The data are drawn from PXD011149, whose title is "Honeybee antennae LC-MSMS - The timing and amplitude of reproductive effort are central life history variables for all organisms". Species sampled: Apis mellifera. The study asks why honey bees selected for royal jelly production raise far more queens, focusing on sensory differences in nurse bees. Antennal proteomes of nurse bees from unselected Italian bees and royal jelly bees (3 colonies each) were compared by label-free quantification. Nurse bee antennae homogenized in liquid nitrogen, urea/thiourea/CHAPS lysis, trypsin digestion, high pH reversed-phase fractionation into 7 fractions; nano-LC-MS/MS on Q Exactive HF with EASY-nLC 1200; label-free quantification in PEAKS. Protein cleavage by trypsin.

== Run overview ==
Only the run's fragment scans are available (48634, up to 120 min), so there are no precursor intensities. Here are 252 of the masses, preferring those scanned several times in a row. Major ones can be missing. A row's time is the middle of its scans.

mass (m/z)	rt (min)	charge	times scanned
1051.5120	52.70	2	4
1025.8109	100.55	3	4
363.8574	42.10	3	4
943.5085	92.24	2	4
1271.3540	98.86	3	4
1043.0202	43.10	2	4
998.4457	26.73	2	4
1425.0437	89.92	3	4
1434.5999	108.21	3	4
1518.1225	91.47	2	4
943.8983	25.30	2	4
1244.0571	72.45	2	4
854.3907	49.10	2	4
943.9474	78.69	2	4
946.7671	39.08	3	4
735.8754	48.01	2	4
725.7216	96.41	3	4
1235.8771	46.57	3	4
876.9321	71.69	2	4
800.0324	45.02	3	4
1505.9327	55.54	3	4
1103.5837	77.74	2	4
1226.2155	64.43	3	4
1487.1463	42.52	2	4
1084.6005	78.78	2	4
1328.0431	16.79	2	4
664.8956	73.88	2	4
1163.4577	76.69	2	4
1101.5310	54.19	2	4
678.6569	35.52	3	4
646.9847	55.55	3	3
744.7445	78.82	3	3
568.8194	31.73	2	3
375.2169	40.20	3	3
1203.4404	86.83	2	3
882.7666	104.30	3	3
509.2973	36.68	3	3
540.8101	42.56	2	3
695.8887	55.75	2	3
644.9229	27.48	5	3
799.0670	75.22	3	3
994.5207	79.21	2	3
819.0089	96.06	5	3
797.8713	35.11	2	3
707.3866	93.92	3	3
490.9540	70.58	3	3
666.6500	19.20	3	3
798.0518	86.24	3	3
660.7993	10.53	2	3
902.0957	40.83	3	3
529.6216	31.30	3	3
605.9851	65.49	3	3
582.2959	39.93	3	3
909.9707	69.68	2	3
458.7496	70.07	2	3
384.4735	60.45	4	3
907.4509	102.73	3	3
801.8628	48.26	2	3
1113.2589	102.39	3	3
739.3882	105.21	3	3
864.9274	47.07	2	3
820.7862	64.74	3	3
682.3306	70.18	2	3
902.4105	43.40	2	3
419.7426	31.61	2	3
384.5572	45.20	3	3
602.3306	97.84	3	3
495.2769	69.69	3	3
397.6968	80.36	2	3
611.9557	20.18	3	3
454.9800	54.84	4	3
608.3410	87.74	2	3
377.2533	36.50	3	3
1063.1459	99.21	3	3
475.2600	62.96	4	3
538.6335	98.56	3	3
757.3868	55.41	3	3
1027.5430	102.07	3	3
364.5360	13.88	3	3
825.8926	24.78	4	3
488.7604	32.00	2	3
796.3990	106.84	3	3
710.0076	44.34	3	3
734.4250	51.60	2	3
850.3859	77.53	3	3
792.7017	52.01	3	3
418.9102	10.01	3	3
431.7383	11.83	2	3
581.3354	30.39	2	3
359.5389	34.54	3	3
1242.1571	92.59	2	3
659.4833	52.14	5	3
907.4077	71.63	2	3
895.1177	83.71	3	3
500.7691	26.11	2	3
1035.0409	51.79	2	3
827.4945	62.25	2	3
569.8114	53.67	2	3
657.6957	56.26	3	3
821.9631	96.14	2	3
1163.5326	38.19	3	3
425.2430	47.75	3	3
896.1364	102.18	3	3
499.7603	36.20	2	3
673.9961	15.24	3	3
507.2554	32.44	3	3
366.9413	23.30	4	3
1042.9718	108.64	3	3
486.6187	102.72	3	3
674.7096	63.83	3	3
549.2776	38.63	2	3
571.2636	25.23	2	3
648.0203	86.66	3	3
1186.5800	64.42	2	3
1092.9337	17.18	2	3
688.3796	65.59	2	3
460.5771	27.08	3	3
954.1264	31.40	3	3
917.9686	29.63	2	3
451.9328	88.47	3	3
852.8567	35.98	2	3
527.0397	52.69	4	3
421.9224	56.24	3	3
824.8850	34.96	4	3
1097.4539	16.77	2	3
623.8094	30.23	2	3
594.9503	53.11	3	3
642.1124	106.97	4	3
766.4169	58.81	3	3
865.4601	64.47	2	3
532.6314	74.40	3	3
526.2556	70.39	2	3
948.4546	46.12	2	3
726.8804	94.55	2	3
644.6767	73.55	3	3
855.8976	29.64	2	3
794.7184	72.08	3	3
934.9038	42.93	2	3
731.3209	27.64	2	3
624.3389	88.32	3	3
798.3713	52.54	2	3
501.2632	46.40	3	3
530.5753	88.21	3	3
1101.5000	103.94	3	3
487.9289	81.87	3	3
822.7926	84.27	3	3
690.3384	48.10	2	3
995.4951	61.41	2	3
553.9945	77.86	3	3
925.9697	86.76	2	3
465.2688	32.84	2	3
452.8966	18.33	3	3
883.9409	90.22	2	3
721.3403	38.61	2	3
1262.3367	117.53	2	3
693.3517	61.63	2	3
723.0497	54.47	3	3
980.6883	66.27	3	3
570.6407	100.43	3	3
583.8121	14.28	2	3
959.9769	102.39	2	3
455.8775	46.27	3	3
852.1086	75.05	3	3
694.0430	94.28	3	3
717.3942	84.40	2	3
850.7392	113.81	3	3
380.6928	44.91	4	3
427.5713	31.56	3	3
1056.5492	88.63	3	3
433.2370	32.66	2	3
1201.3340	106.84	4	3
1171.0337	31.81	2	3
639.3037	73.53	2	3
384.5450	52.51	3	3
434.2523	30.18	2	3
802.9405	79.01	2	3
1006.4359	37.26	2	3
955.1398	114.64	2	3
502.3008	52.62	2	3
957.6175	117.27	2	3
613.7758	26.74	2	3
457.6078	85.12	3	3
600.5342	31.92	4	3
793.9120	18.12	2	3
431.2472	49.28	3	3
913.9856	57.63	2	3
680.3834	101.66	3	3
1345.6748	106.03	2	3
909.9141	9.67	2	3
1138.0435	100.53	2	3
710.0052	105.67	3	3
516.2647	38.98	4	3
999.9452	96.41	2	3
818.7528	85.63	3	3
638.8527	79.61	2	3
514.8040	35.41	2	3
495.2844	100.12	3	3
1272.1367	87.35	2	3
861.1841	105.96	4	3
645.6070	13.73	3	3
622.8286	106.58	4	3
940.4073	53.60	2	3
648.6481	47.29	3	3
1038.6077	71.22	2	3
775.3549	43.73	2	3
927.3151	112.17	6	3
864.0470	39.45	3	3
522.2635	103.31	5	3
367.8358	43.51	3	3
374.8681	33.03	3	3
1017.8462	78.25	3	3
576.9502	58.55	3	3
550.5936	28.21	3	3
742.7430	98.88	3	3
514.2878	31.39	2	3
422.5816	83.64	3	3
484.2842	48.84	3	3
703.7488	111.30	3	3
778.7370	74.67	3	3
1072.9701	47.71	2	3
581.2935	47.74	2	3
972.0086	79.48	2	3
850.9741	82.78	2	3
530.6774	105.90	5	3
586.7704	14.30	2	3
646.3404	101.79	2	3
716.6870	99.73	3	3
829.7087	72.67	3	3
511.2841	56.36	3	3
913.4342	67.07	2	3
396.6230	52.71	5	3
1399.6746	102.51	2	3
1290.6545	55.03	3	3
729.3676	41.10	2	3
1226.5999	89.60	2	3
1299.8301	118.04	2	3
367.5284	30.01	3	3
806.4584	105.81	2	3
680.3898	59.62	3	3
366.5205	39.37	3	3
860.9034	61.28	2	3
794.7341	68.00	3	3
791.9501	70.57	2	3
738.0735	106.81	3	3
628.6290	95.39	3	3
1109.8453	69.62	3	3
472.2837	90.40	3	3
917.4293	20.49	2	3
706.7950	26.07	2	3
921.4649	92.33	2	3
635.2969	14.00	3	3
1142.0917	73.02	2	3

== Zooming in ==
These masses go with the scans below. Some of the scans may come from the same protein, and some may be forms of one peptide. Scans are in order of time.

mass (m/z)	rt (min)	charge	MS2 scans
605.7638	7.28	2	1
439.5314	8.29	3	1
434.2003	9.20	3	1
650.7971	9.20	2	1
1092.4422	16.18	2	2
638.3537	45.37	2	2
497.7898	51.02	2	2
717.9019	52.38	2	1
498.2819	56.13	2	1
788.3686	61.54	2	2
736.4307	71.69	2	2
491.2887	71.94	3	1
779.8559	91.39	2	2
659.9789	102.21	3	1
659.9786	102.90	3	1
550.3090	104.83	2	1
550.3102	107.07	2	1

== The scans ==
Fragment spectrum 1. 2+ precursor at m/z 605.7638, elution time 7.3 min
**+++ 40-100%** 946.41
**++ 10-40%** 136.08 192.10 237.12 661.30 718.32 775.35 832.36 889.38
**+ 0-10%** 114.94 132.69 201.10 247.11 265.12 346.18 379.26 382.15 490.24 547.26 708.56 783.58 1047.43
Interpreted peaks: y4 346.18, y6 +GS 490.24, y7 +G 547.26, y9 +GG 661.30, y10 +G 718.32, y11 +G 775.35, y12 +G 832.36, y13 +G 889.38, y14 +G 946.41, b2 +YT 265.12, b2-18 247.11, a2 237.12, immonium Y 136.08
Candidate peptides:
* YTGGGGGGGGGSGGGR | 99%
Source protein: Pupal cuticle protein 20 isoform X1 (726950, A0A7M7FZH1)

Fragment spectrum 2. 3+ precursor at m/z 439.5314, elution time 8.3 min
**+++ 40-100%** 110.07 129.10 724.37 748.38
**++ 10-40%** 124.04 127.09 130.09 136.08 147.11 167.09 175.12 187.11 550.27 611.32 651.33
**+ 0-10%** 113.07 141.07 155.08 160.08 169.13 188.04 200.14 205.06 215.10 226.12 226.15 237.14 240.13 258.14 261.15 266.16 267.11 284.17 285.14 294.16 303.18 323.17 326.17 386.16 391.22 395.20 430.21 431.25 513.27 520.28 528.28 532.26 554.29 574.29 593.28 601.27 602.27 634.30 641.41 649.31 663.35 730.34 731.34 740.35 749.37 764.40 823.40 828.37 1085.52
Interpreted peaks: y1 +R 175.12, y3 +GA 303.18, y6 +PNH 651.33, y6^2 326.17, y7 +P 748.38, b2 +GM[Oxidation] 205.06, y6-17 634.30, b2-64 141.07, immonium H 110.07, immonium Y 136.08
Candidate peptides:
* GM[Oxidation]YSNPPNHGAR | 99%
Source protein: Aspartate aminotransferase (LOC727622, A0A7M7MV57)

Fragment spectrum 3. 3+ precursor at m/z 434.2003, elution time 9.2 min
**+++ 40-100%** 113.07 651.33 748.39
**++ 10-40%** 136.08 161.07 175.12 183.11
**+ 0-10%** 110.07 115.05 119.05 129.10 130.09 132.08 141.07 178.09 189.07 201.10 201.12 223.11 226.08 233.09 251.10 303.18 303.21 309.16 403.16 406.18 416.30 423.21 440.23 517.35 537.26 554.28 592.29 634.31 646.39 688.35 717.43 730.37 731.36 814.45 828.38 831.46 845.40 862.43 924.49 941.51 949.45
Against scan 2, this peptide measures about 15.99 Da lighter. The peaks in common include that scan's y1, y3, y6 and y7. Moved by the same mass: scan 2's b2 to 189.07.
Interpreted peaks: y1 +R 175.12, y3 +GA 303.18, y4 +H 440.23, y5 +N 554.28, y6 +P 651.33, y7 +P 748.39, y8 +N 862.43, b2 +GM 189.07, y4-17 423.21, y6-17 634.31, y7-17 731.36, y8-17 845.40, a2 161.07, int. YS-28 223.11, int. YS-18 233.09, int. YS 251.10, int. NPP 309.16, immonium H 110.07, immonium Y 136.08
Candidate peptides:
* GMYSNPPNHGAR | 99%
Source protein: Aspartate aminotransferase (LOC727622, A0A7M7MV57)
Probably mixed in: EVNQNAETLKR [z=3] - y2 303.21, y3 416.30, y4 517.35, y5 646.39, y6 717.43, y7 831.46

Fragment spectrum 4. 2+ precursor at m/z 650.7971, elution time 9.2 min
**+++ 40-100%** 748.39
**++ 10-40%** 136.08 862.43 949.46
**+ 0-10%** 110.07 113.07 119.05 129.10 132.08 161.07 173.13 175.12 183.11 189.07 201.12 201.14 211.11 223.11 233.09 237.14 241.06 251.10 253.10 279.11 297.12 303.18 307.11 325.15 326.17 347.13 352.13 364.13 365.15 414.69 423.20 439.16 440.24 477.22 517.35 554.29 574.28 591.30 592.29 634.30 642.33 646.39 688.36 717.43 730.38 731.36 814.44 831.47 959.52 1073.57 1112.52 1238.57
The same neutral mass as scan 3, in a different charge state and at about the same time. Shared peaks include that scan's b2, y1, y3, y4, y5, y7 and y8.
Interpreted peaks: y1 +R 175.12, y3 +GA 303.18, y4 +H 440.24, y5 +N 554.29, y6^2 +P 326.17, y7 +P 748.39, y8 +N 862.43, y9 +S 949.46, y10 +Y 1112.52, b2 +GM 189.07, b3 +Y 352.13, b4 +S 439.16, y6-17 634.30, y7-17 731.36, a2 161.07, int. YS-28 223.11, int. YS-18 233.09, int. YS 251.10, int. YSN-18 347.13, int. YSN 365.15, int. PNHGA 477.22, int. PPNHGA 574.28, immonium H 110.07, immonium Y 136.08
Candidate peptides:
* GMYSNPPNHGAR | 99%
Source protein: Aspartate aminotransferase (LOC727622, A0A7M7MV57)
Probably mixed in: EVNQNAETLKR [z=2] - y4 517.35, y5 646.39, y6 717.43, y7 831.47, y8 959.52, y9 1073.57

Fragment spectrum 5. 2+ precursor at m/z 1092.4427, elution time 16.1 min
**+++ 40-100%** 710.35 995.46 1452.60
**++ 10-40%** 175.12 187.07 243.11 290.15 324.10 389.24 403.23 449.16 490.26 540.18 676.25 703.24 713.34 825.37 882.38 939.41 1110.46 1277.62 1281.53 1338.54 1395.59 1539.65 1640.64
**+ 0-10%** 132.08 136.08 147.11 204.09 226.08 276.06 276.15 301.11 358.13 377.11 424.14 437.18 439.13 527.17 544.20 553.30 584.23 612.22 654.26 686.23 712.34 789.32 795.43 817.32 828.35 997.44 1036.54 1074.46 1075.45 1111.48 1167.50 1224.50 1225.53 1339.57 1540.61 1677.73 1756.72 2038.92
Interpreted peaks: y1 +R 175.12, y2 +D 290.15, y3 +L 403.23, y4 +S 490.26, y6 +GY 710.35, y7 +N[Deamidated] 825.37, y8 +G 882.38, y9 +G 939.41, y12 +GNG 1167.50, y13 +G 1224.50, y14 +G 1281.53, y15 +G 1338.54, y16 +G 1395.59, y17 +G 1452.60, y18 +S 1539.65, b2 +GE 187.07, b3 +N 301.11, b5 +QD 544.20, b5-17 527.17, int. NQ 243.11, int. NQD 358.13, immonium Y 136.08
Candidate peptides:
* GENQDTSGGGGGGNGGGN[Deamidated]GYSLDR | 98%
Source protein: Pupal cuticle protein 20 isoform X1 (726950, A0A7M7FZH1)

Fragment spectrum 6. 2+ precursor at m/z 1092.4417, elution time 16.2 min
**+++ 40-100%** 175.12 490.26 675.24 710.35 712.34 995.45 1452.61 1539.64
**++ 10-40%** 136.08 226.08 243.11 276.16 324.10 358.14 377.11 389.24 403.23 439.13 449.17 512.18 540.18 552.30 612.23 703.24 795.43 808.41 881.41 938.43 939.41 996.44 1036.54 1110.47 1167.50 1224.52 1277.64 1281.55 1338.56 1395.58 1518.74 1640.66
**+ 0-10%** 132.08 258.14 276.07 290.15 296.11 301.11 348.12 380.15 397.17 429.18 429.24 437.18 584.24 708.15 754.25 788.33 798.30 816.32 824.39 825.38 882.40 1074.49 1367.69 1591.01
Same precursor as scan 5 and at about the same time. A modification may sit on another residue here, which would move the fragments between the two sites. Shared peaks include that scan's y6, y12, y13, y14, y15, y16, y17 and y18.
Interpreted peaks: y1 +R 175.12, y2 +D 290.15, y3 +L 403.23, y4 +S 490.26, y6 +GY 710.35, y7 +N 824.39, y8 +G 881.41, y9 +G 938.43, y10 +G 995.45, y11 +N[Deamidated] 1110.47, y12 +G 1167.50, y13 +G 1224.52, y14 +G 1281.55, y15 +G 1338.56, y16 +G 1395.58, y17 +G 1452.61, y18 +S 1539.64, b3 +GEN 301.11, b4 +Q 429.18, int. NQ 243.11, int. NQD 358.14, immonium Y 136.08
Candidate peptides:
* GENQDTSGGGGGGN[Deamidated]GGGNGYSLDR | 80%
* GENQDTSGGGGGGNGGGN[Deamidated]GYSLDR | 15%
Source protein: Pupal cuticle protein 20 isoform X1 (726950, A0A7M7FZH1)

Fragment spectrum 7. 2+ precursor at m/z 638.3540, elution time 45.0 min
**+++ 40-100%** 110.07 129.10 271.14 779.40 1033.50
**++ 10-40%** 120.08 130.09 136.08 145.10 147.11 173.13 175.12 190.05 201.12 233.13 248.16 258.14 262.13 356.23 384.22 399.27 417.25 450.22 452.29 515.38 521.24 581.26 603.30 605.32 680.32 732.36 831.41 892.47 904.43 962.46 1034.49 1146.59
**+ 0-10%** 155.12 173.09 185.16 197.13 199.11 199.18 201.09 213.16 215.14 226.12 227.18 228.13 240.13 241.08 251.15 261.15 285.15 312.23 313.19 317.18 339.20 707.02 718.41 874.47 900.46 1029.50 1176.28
Interpreted peaks: y1 +K 147.11, y2 +T 248.16, y4 +SD 450.22, y5 +M 581.26, y6 +V 680.32, y7 +V 779.40, y8 +I 892.47, b3 +VGN 271.14, b4 +L 384.22, y1-17 130.09, y8-18 874.47, a2 129.10, a4 356.23, int. GNL 285.15, int. IVV 312.23
Candidate peptides:
* VGNLIVVMSDTK | 99%
Source protein: Aspartate aminotransferase (LOC727622, A0A7M7MV57)

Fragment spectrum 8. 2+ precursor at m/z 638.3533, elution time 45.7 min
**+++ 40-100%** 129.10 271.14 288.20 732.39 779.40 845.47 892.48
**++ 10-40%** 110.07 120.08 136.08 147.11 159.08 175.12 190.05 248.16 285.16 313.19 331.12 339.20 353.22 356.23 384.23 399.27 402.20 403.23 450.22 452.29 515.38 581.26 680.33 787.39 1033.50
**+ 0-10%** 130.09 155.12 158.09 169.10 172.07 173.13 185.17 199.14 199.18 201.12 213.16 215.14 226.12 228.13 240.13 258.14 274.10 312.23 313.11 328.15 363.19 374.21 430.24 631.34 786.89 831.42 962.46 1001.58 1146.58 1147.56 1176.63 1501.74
Same precursor as scan 7. The peaks in common include scan 7's b3, y1, y2, y4, y5, y6, y7 and y8.
Interpreted peaks: y1 +K 147.11, y2 +T 248.16, y3 +D 363.19, y4 +S 450.22, y5 +M 581.26, y6 +V 680.33, y7 +V 779.40, y8 +I 892.48, y11 +GNL 1176.63, b3 +VGN 271.14, y1-17 130.09, a2 129.10, int. GNL 285.16, int. IVV 312.23
Candidate peptides:
* VGNLIVVMSDTK | 99%
Source protein: Aspartate aminotransferase (LOC727622, A0A7M7MV57)
Probably mixed in: TGDGVITIDDLR [z=2] - b2 159.08, y1 175.12, b3 274.10, y2 288.20, b4 331.12, y3 403.23, y5 631.34, y6 732.39, y7 845.47

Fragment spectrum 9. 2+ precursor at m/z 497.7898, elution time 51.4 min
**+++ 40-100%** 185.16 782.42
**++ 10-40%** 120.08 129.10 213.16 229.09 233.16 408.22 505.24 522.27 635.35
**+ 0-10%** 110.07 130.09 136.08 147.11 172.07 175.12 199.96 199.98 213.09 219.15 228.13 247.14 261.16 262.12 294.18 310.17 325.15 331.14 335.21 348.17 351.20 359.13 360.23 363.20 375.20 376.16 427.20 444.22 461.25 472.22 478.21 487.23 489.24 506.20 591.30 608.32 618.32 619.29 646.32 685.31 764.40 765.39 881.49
Interpreted peaks: y1 +K 147.11, y2 +F 294.18, y3 +G 351.20, y4 +G 408.22, y5 +N 522.27, y6 +L 635.35, y7 +F 782.42, y8 +V 881.49, b2 +LV 213.16, b3 +F 360.23, y1-18 129.10, y1-17 130.09, y5-17 505.24, y7-17 765.39, a2 185.16, int. NG 172.07, int. VF-28 219.15, int. LN 228.13, int. NGG 229.09, int. FL-28 233.16, int. VF 247.14, int. FL 261.16, int. GGF 262.12, int. FLN 375.20, int. NGGF 376.16, immonium F 120.08
Candidate peptides:
* LVFLNGGFK | 99%
Source protein: Aspartate aminotransferase (LOC727622, A0A7M7MV57)

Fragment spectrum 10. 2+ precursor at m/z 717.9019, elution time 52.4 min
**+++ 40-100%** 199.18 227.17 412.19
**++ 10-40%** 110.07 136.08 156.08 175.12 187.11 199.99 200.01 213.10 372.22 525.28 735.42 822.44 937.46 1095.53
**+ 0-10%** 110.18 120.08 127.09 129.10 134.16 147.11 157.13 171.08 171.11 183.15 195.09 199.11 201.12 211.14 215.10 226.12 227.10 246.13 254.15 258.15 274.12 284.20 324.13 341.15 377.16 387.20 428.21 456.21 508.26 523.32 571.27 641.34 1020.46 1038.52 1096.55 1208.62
Interpreted peaks: y1 +H 156.08, y2 +G 213.10, y3 +Q 341.15, y4 +A 412.19, y5 +I 525.28, y7 +PI 735.42, y8 +S 822.44, y9 +D 937.46, y10 +T 1038.52, y11 +G 1095.53, y12 +L 1208.62, b2 +LL 227.17, y2-18 195.09, y3-17 324.13, y5-17 508.26, a2 199.18, int. LG 171.11, int. PI-28 183.15, int. PI 211.14, int. LLG 284.20, int. PIIAQ 523.32, immonium H 110.07
Candidate peptides:
* LLLGTDSPIIAQGH | 99%
Source protein: Aspartate aminotransferase (LOC727622, A0A7M7MV57)

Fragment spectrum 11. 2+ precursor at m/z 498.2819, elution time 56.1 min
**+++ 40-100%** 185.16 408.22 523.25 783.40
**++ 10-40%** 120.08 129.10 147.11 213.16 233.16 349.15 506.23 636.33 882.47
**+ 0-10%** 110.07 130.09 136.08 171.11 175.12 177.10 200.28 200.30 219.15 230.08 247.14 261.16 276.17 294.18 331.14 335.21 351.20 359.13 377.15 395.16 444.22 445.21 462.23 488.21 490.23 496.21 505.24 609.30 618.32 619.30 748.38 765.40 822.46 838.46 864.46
Against scan 9, the neutral mass is about 0.98 Da heavier. The peaks in common include scan 9's b2, y1, y2, y3 and y4. Moved by the same mass: scan 9's y5 to 523.25, y6 to 636.33, y7 to 783.40, y8 to 882.47.
Interpreted peaks: y1 +K 147.11, y2 +F 294.18, y3 +G 351.20, y4 +G 408.22, y5 +N[Deamidated] 523.25, y6 +L 636.33, y7 +F 783.40, y8 +V 882.47, b2 +LV 213.16, y1-18 129.10, y1-17 130.09, y2-18 276.17, y5-17 506.23, y6-17 619.30, a2 185.16, int. VF-28 219.15, int. N[Deamidated]GG 230.08, int. FL-28 233.16, int. VF 247.14, int. FL 261.16, int. N[Deamidated]GGF 377.15, immonium F 120.08
Candidate peptides:
* LVFLN[Deamidated]GGFK | 99%
Source protein: Aspartate aminotransferase (LOC727622, A0A7M7MV57)

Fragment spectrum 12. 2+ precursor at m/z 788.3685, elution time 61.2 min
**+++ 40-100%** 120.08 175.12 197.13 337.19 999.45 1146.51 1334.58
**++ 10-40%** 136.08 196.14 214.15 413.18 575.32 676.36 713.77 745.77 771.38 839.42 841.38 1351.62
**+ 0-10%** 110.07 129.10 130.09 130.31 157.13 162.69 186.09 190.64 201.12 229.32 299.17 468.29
Interpreted peaks: y1 +R 175.12, y5 575.32, y6 +T 676.36, y7 +Y 839.42, y8 +C[Carbamidomethyl] 999.45, y9 +F 1146.51, y11 +GM 1334.58, b3 +QIG 299.17, b4-17 413.18, a2 214.15, immonium F 120.08, immonium Y 136.08
Candidate peptides:
* QIGMFC[Carbamidomethyl]YTGLTER | 99%
Source protein: Aspartate aminotransferase (LOC727622, A0A7M7MV57)

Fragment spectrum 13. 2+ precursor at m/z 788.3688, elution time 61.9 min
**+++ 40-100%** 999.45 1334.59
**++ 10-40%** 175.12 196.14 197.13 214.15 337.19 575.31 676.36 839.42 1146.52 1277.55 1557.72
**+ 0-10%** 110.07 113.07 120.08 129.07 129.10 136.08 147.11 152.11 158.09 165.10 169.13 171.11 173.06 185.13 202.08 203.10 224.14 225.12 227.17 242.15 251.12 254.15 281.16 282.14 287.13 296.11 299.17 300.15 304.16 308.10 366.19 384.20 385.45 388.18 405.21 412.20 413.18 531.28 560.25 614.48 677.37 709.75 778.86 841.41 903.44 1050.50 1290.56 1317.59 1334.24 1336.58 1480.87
The same precursor as scan 12. Shared peaks include scan 12's b3, y1, y5, y6, y7, y8, y9 and y11.
Interpreted peaks: y1 +R 175.12, y2 +E 304.16, y3 +T 405.21, y5 +GL 575.31, y6 +T 676.36, y7 +Y 839.42, y8 +C[Carbamidomethyl] 999.45, y9 +F 1146.52, y10 +M 1277.55, y11 +G 1334.59, b2 +QI 242.15, b3 +G 299.17, y1-17 158.09, y2-17 287.13, y3-17 388.18, b2-18 224.14, b2-17 225.12, b3-18 281.16, b3-17 282.14, b4-18 412.20, b4-17 413.18, b5-17 560.25, a2 214.15, int. IG 171.11, int. FC[Carbamidomethyl] 308.10, immonium F 120.08, immonium Y 136.08
Candidate peptides:
* QIGMFC[Carbamidomethyl]YTGLTER | 99%
Source protein: Aspartate aminotransferase (LOC727622, A0A7M7MV57)

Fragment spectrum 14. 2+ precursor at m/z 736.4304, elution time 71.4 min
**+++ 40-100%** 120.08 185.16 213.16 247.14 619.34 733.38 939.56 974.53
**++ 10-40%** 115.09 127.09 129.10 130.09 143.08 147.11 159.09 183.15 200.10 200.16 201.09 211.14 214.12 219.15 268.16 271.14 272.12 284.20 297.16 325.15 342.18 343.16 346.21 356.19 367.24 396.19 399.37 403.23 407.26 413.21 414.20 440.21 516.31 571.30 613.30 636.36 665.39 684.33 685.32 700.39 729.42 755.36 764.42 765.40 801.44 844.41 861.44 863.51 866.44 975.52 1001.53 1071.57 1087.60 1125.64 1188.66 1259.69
Interpreted peaks: y1 +K 147.11, y3 +LF 407.26, y5 +PD 619.34, y6 +N 733.38, y7 +Q 861.44, y8 +L 974.53, y9 +I 1087.60, y10 +T 1188.66, y11 +A 1259.69, b2 +LV 213.16, b3 +A 284.20, y1-18 129.10, y1-17 130.09, y7-17 844.41, b4-18 367.24, a2 185.16, int. LQN 356.19, int. NPDL 440.21, immonium F 120.08
Candidate peptides:
* LVATILQNPDLFK | 99%
Source protein: Aspartate aminotransferase (LOC727622, A0A7M7MV57)
Probably mixed in: AAQAAAEAAAELAAQTTM[Oxidation]LGQAK [z=3] - b2 143.08, b3 271.14, b4 342.18, y4 403.23, b5 413.21, y5 516.31, b8 684.33, b9 755.36

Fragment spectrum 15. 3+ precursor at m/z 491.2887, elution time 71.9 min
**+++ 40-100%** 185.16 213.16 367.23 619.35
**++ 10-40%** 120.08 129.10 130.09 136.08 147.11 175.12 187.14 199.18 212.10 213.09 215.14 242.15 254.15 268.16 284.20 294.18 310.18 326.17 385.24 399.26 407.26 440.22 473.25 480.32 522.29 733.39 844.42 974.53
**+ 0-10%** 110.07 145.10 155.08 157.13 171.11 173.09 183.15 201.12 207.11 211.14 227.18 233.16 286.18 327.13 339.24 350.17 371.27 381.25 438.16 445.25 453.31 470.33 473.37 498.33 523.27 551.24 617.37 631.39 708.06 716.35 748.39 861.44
The same neutral mass as scan 14, at another charge. Recurring here: scan 14's b2, b3, y1, y3, y5, y6, y7 and y8.
Interpreted peaks: y1 +K 147.11, y2 +F 294.18, y3 +L 407.26, y4 +D 522.29, y5 +P 619.35, y5^2 310.18, y6 +N 733.39, y7 +Q 861.44, y8 +L 974.53, b2 +LV 213.16, b3 +A 284.20, b4 +T 385.24, b5 +I 498.33, y1-18 129.10, y1-17 130.09, y6-17 716.35, y7-17 844.42, b4-18 367.23, b5-18 480.32, a2 185.16, a5 470.33, int. AT-28 145.10, int. AT-18 155.08, int. VA 171.11, int. AT 173.09, int. TI-28 187.14, int. IL-28 199.18, int. NP 212.10, int. PD 213.09, int. TI 215.14, int. IL 227.18, int. LQ 242.15, int. ATI-18 268.16, int. ATI 286.18, int. PDL 326.17, int. NPD 327.13, int. ATIL 399.26, int. NPDL 440.22, immonium F 120.08
Candidate peptides:
* LVATILQNPDLFK | 99%
Source protein: Aspartate aminotransferase (LOC727622, A0A7M7MV57)

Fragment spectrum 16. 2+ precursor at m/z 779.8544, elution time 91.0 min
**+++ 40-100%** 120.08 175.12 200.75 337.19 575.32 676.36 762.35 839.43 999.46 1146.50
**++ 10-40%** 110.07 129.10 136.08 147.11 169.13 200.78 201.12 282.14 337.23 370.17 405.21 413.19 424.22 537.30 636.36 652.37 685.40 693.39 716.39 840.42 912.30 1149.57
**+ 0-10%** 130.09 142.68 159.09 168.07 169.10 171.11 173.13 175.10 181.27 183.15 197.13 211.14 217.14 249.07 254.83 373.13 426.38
Against scan 12, this peptide measures about 17.03 Da lighter. Recurring here: scan 12's y1, y5, y6, y7 and y8. Shifted by that mass: that scan's b3 to 282.14.
Interpreted peaks: y1 +R 175.12, y3 +TE 405.21, y5 +GL 575.32, y6 +T 676.36, y7 +Y 839.43, y8 +C[Carbamidomethyl] 999.46, b3 +[Gln->pyro-Glu]-QIG 282.14, b4 +M 413.19, a2 197.13, int. IG 171.11, immonium F 120.08, immonium Y 136.08
Candidate peptides:
* [Gln->pyro-Glu]-QIGMFC[Carbamidomethyl]YTGLTER | 99%
Source protein: Aspartate aminotransferase (LOC727622, A0A7M7MV57)

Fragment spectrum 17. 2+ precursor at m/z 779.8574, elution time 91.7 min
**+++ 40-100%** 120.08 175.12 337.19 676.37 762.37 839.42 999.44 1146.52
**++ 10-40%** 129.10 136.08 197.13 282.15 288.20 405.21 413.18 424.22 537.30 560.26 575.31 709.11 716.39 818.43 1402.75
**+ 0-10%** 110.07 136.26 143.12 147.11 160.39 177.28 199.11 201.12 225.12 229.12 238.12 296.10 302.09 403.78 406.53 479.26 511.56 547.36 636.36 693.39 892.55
Same precursor as scan 16. Shared peaks include scan 16's b3, b4, y1, y3, y5, y6, y7 and y8.
Interpreted peaks: y1 +R 175.12, y3 +TE 405.21, y5 +GL 575.31, y6 +T 676.37, y7 +Y 839.42, y8 +C[Carbamidomethyl] 999.44, y9 +F 1146.52, b2 +[Gln->pyro-Glu]-QI 225.12, b3 +G 282.15, b4 +M 413.18, b5 +F 560.26, a2 197.13, immonium F 120.08, immonium Y 136.08
Candidate peptides:
* [Gln->pyro-Glu]-QIGMFC[Carbamidomethyl]YTGLTER | 99%
Source protein: Aspartate aminotransferase (LOC727622, A0A7M7MV57)

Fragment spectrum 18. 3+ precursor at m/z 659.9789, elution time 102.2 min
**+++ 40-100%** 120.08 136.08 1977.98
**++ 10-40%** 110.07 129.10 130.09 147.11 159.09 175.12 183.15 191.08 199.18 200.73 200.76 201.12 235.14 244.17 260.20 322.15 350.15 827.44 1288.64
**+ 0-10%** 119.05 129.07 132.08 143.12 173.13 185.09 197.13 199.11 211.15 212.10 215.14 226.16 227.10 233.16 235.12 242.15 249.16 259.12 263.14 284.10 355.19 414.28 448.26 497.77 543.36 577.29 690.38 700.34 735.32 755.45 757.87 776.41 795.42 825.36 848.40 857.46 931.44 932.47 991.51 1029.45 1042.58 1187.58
Interpreted peaks: y1 +K 147.11, y2 +L 260.20, y4 +GM 448.26, y5 +E 577.29, y6 +I 690.38, y7 +H 827.44, y10 +C[Carbamidomethyl]SL 1187.58, y11 +T 1288.64, y13^2 +PE 757.87, b2 +YW 350.15, y1-18 129.10, y1-17 130.09, y12-18^2 700.34, a2 322.15, immonium H 110.07, immonium Y 136.08, immonium W 159.09
Candidate peptides:
* YWNPETC[Carbamidomethyl]SLHIEGMLK | 99%
Source protein: Aspartate aminotransferase (LOC727622, A0A7M7MV57)

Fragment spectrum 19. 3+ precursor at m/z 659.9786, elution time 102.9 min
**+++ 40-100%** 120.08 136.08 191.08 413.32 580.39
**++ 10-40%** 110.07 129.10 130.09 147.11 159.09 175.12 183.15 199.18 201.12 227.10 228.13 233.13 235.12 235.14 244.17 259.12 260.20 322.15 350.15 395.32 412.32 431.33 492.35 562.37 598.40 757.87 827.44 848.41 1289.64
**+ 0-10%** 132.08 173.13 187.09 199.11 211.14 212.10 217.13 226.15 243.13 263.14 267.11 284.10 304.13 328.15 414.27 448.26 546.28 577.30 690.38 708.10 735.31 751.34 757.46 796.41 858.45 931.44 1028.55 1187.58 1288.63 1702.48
Same precursor as scan 18. Shared peaks include that scan's y2, y4, y5, y6, y7, y10, y11 and y13^2.
Interpreted peaks: y1 +K 147.11, y2 +L 260.20, y4 +GM 448.26, y5 +E 577.30, y6 +I 690.38, y7 +H 827.44, y10 +C[Carbamidomethyl]SL 1187.58, y11 +T 1288.63, y13^2 +PE 757.87, b2 +YW 350.15, y1-18 129.10, y1-17 130.09, a2 322.15, int. PET 328.15, immonium H 110.07, immonium Y 136.08, immonium W 159.09
Candidate peptides:
* YWNPETC[Carbamidomethyl]SLHIEGMLK | 99%
Source protein: Aspartate aminotransferase (LOC727622, A0A7M7MV57)

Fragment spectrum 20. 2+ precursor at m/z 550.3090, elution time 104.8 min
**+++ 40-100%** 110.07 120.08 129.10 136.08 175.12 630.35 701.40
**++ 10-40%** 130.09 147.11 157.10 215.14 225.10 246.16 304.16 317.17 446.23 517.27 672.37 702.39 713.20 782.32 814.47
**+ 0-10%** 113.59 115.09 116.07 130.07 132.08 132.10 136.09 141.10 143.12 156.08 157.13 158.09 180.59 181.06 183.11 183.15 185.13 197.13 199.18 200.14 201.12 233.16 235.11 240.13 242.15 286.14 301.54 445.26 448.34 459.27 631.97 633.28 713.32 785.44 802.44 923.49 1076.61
Interpreted peaks: y1 +R 175.12, y2 +A 246.16, y4 +AE 446.23, y5 +A 517.27, y6 +L 630.35, y7 +A 701.40, b2 +GV 157.10, b3 +E 286.14, y1-17 158.09, a2 129.10
Candidate peptides:
* GVELALAAEAR | 99%
Source protein: Pupal cuticle protein 20 isoform X1 (726950, A0A7M7FZH1)

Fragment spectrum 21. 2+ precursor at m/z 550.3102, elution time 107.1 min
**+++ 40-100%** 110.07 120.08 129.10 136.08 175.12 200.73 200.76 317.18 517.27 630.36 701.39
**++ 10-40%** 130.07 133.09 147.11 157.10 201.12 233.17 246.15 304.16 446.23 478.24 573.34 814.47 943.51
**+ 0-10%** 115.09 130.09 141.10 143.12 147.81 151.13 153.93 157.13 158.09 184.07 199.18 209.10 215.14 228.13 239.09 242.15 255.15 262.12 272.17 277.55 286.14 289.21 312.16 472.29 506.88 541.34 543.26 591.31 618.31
Same precursor as scan 20, but 2 min later. Recurring here: that scan's b2, b3, y1, y2, y4, y5, y6 and y7.
Interpreted peaks: y1 +R 175.12, y2 +A 246.15, y4 +AE 446.23, y5 +A 517.27, y6 +L 630.36, y7 +A 701.39, y8 +L 814.47, y9 +E 943.51, b2 +GV 157.10, b3 +E 286.14, y1-17 158.09, a2 129.10
Candidate peptides:
* GVELALAAEAR | 99%
Source protein: Pupal cuticle protein 20 isoform X1 (726950, A0A7M7FZH1)

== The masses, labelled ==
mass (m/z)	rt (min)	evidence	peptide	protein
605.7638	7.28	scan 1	YTGGGGGGGGGSGGGR	Pupal cuticle protein 20 isoform X1 (A0A7M7FZH1)
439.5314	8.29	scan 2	GM[Oxidation]YSNPPNHGAR	Aspartate aminotransferase (A0A7M7MV57)
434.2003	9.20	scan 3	GMYSNPPNHGAR	Aspartate aminotransferase (A0A7M7MV57)
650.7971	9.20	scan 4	GMYSNPPNHGAR	Aspartate aminotransferase (A0A7M7MV57)
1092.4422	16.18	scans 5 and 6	GENQDTSGGGGGGNGGGN[Deamidated]GYSLDR	Pupal cuticle protein 20 isoform X1 (A0A7M7FZH1)
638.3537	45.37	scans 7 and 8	VGNLIVVMSDTK	Aspartate aminotransferase (A0A7M7MV57)
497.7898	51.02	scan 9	LVFLNGGFK	Aspartate aminotransferase (A0A7M7MV57)
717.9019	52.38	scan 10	LLLGTDSPIIAQGH	Aspartate aminotransferase (A0A7M7MV57)
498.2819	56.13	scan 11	LVFLN[Deamidated]GGFK	Aspartate aminotransferase (A0A7M7MV57)
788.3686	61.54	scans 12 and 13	QIGMFC[Carbamidomethyl]YTGLTER	Aspartate aminotransferase (A0A7M7MV57)
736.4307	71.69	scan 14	LVATILQNPDLFK	Aspartate aminotransferase (A0A7M7MV57)
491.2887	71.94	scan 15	LVATILQNPDLFK	Aspartate aminotransferase (A0A7M7MV57)
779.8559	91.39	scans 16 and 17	[Gln->pyro-Glu]-QIGMFC[Carbamidomethyl]YTGLTER	Aspartate aminotransferase (A0A7M7MV57)
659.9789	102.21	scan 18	YWNPETC[Carbamidomethyl]SLHIEGMLK	Aspartate aminotransferase (A0A7M7MV57)
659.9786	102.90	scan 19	YWNPETC[Carbamidomethyl]SLHIEGMLK	Aspartate aminotransferase (A0A7M7MV57)
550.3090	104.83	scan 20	GVELALAAEAR	Pupal cuticle protein 20 isoform X1 (A0A7M7FZH1)
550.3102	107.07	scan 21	GVELALAAEAR	Pupal cuticle protein 20 isoform X1 (A0A7M7FZH1)

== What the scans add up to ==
- Scans 1, 5, 6, 20 and 21: 3 peptides of Pupal cuticle protein 20 isoform X1 (726950, A0A7M7FZH1). These scans cover residues 195-245 of its 268 residues.
- Scans 2, 3, 4, 7, 8, 9, 10, 11, 12, 13, 14, 15, 16, 17, 18 and 19: 7 peptides of Aspartate aminotransferase (LOC727622, A0A7M7MV57). These scans cover residues 85-98, 139-147, 154-169, 261-272, 287-311 and 350-362 of its 414 residues.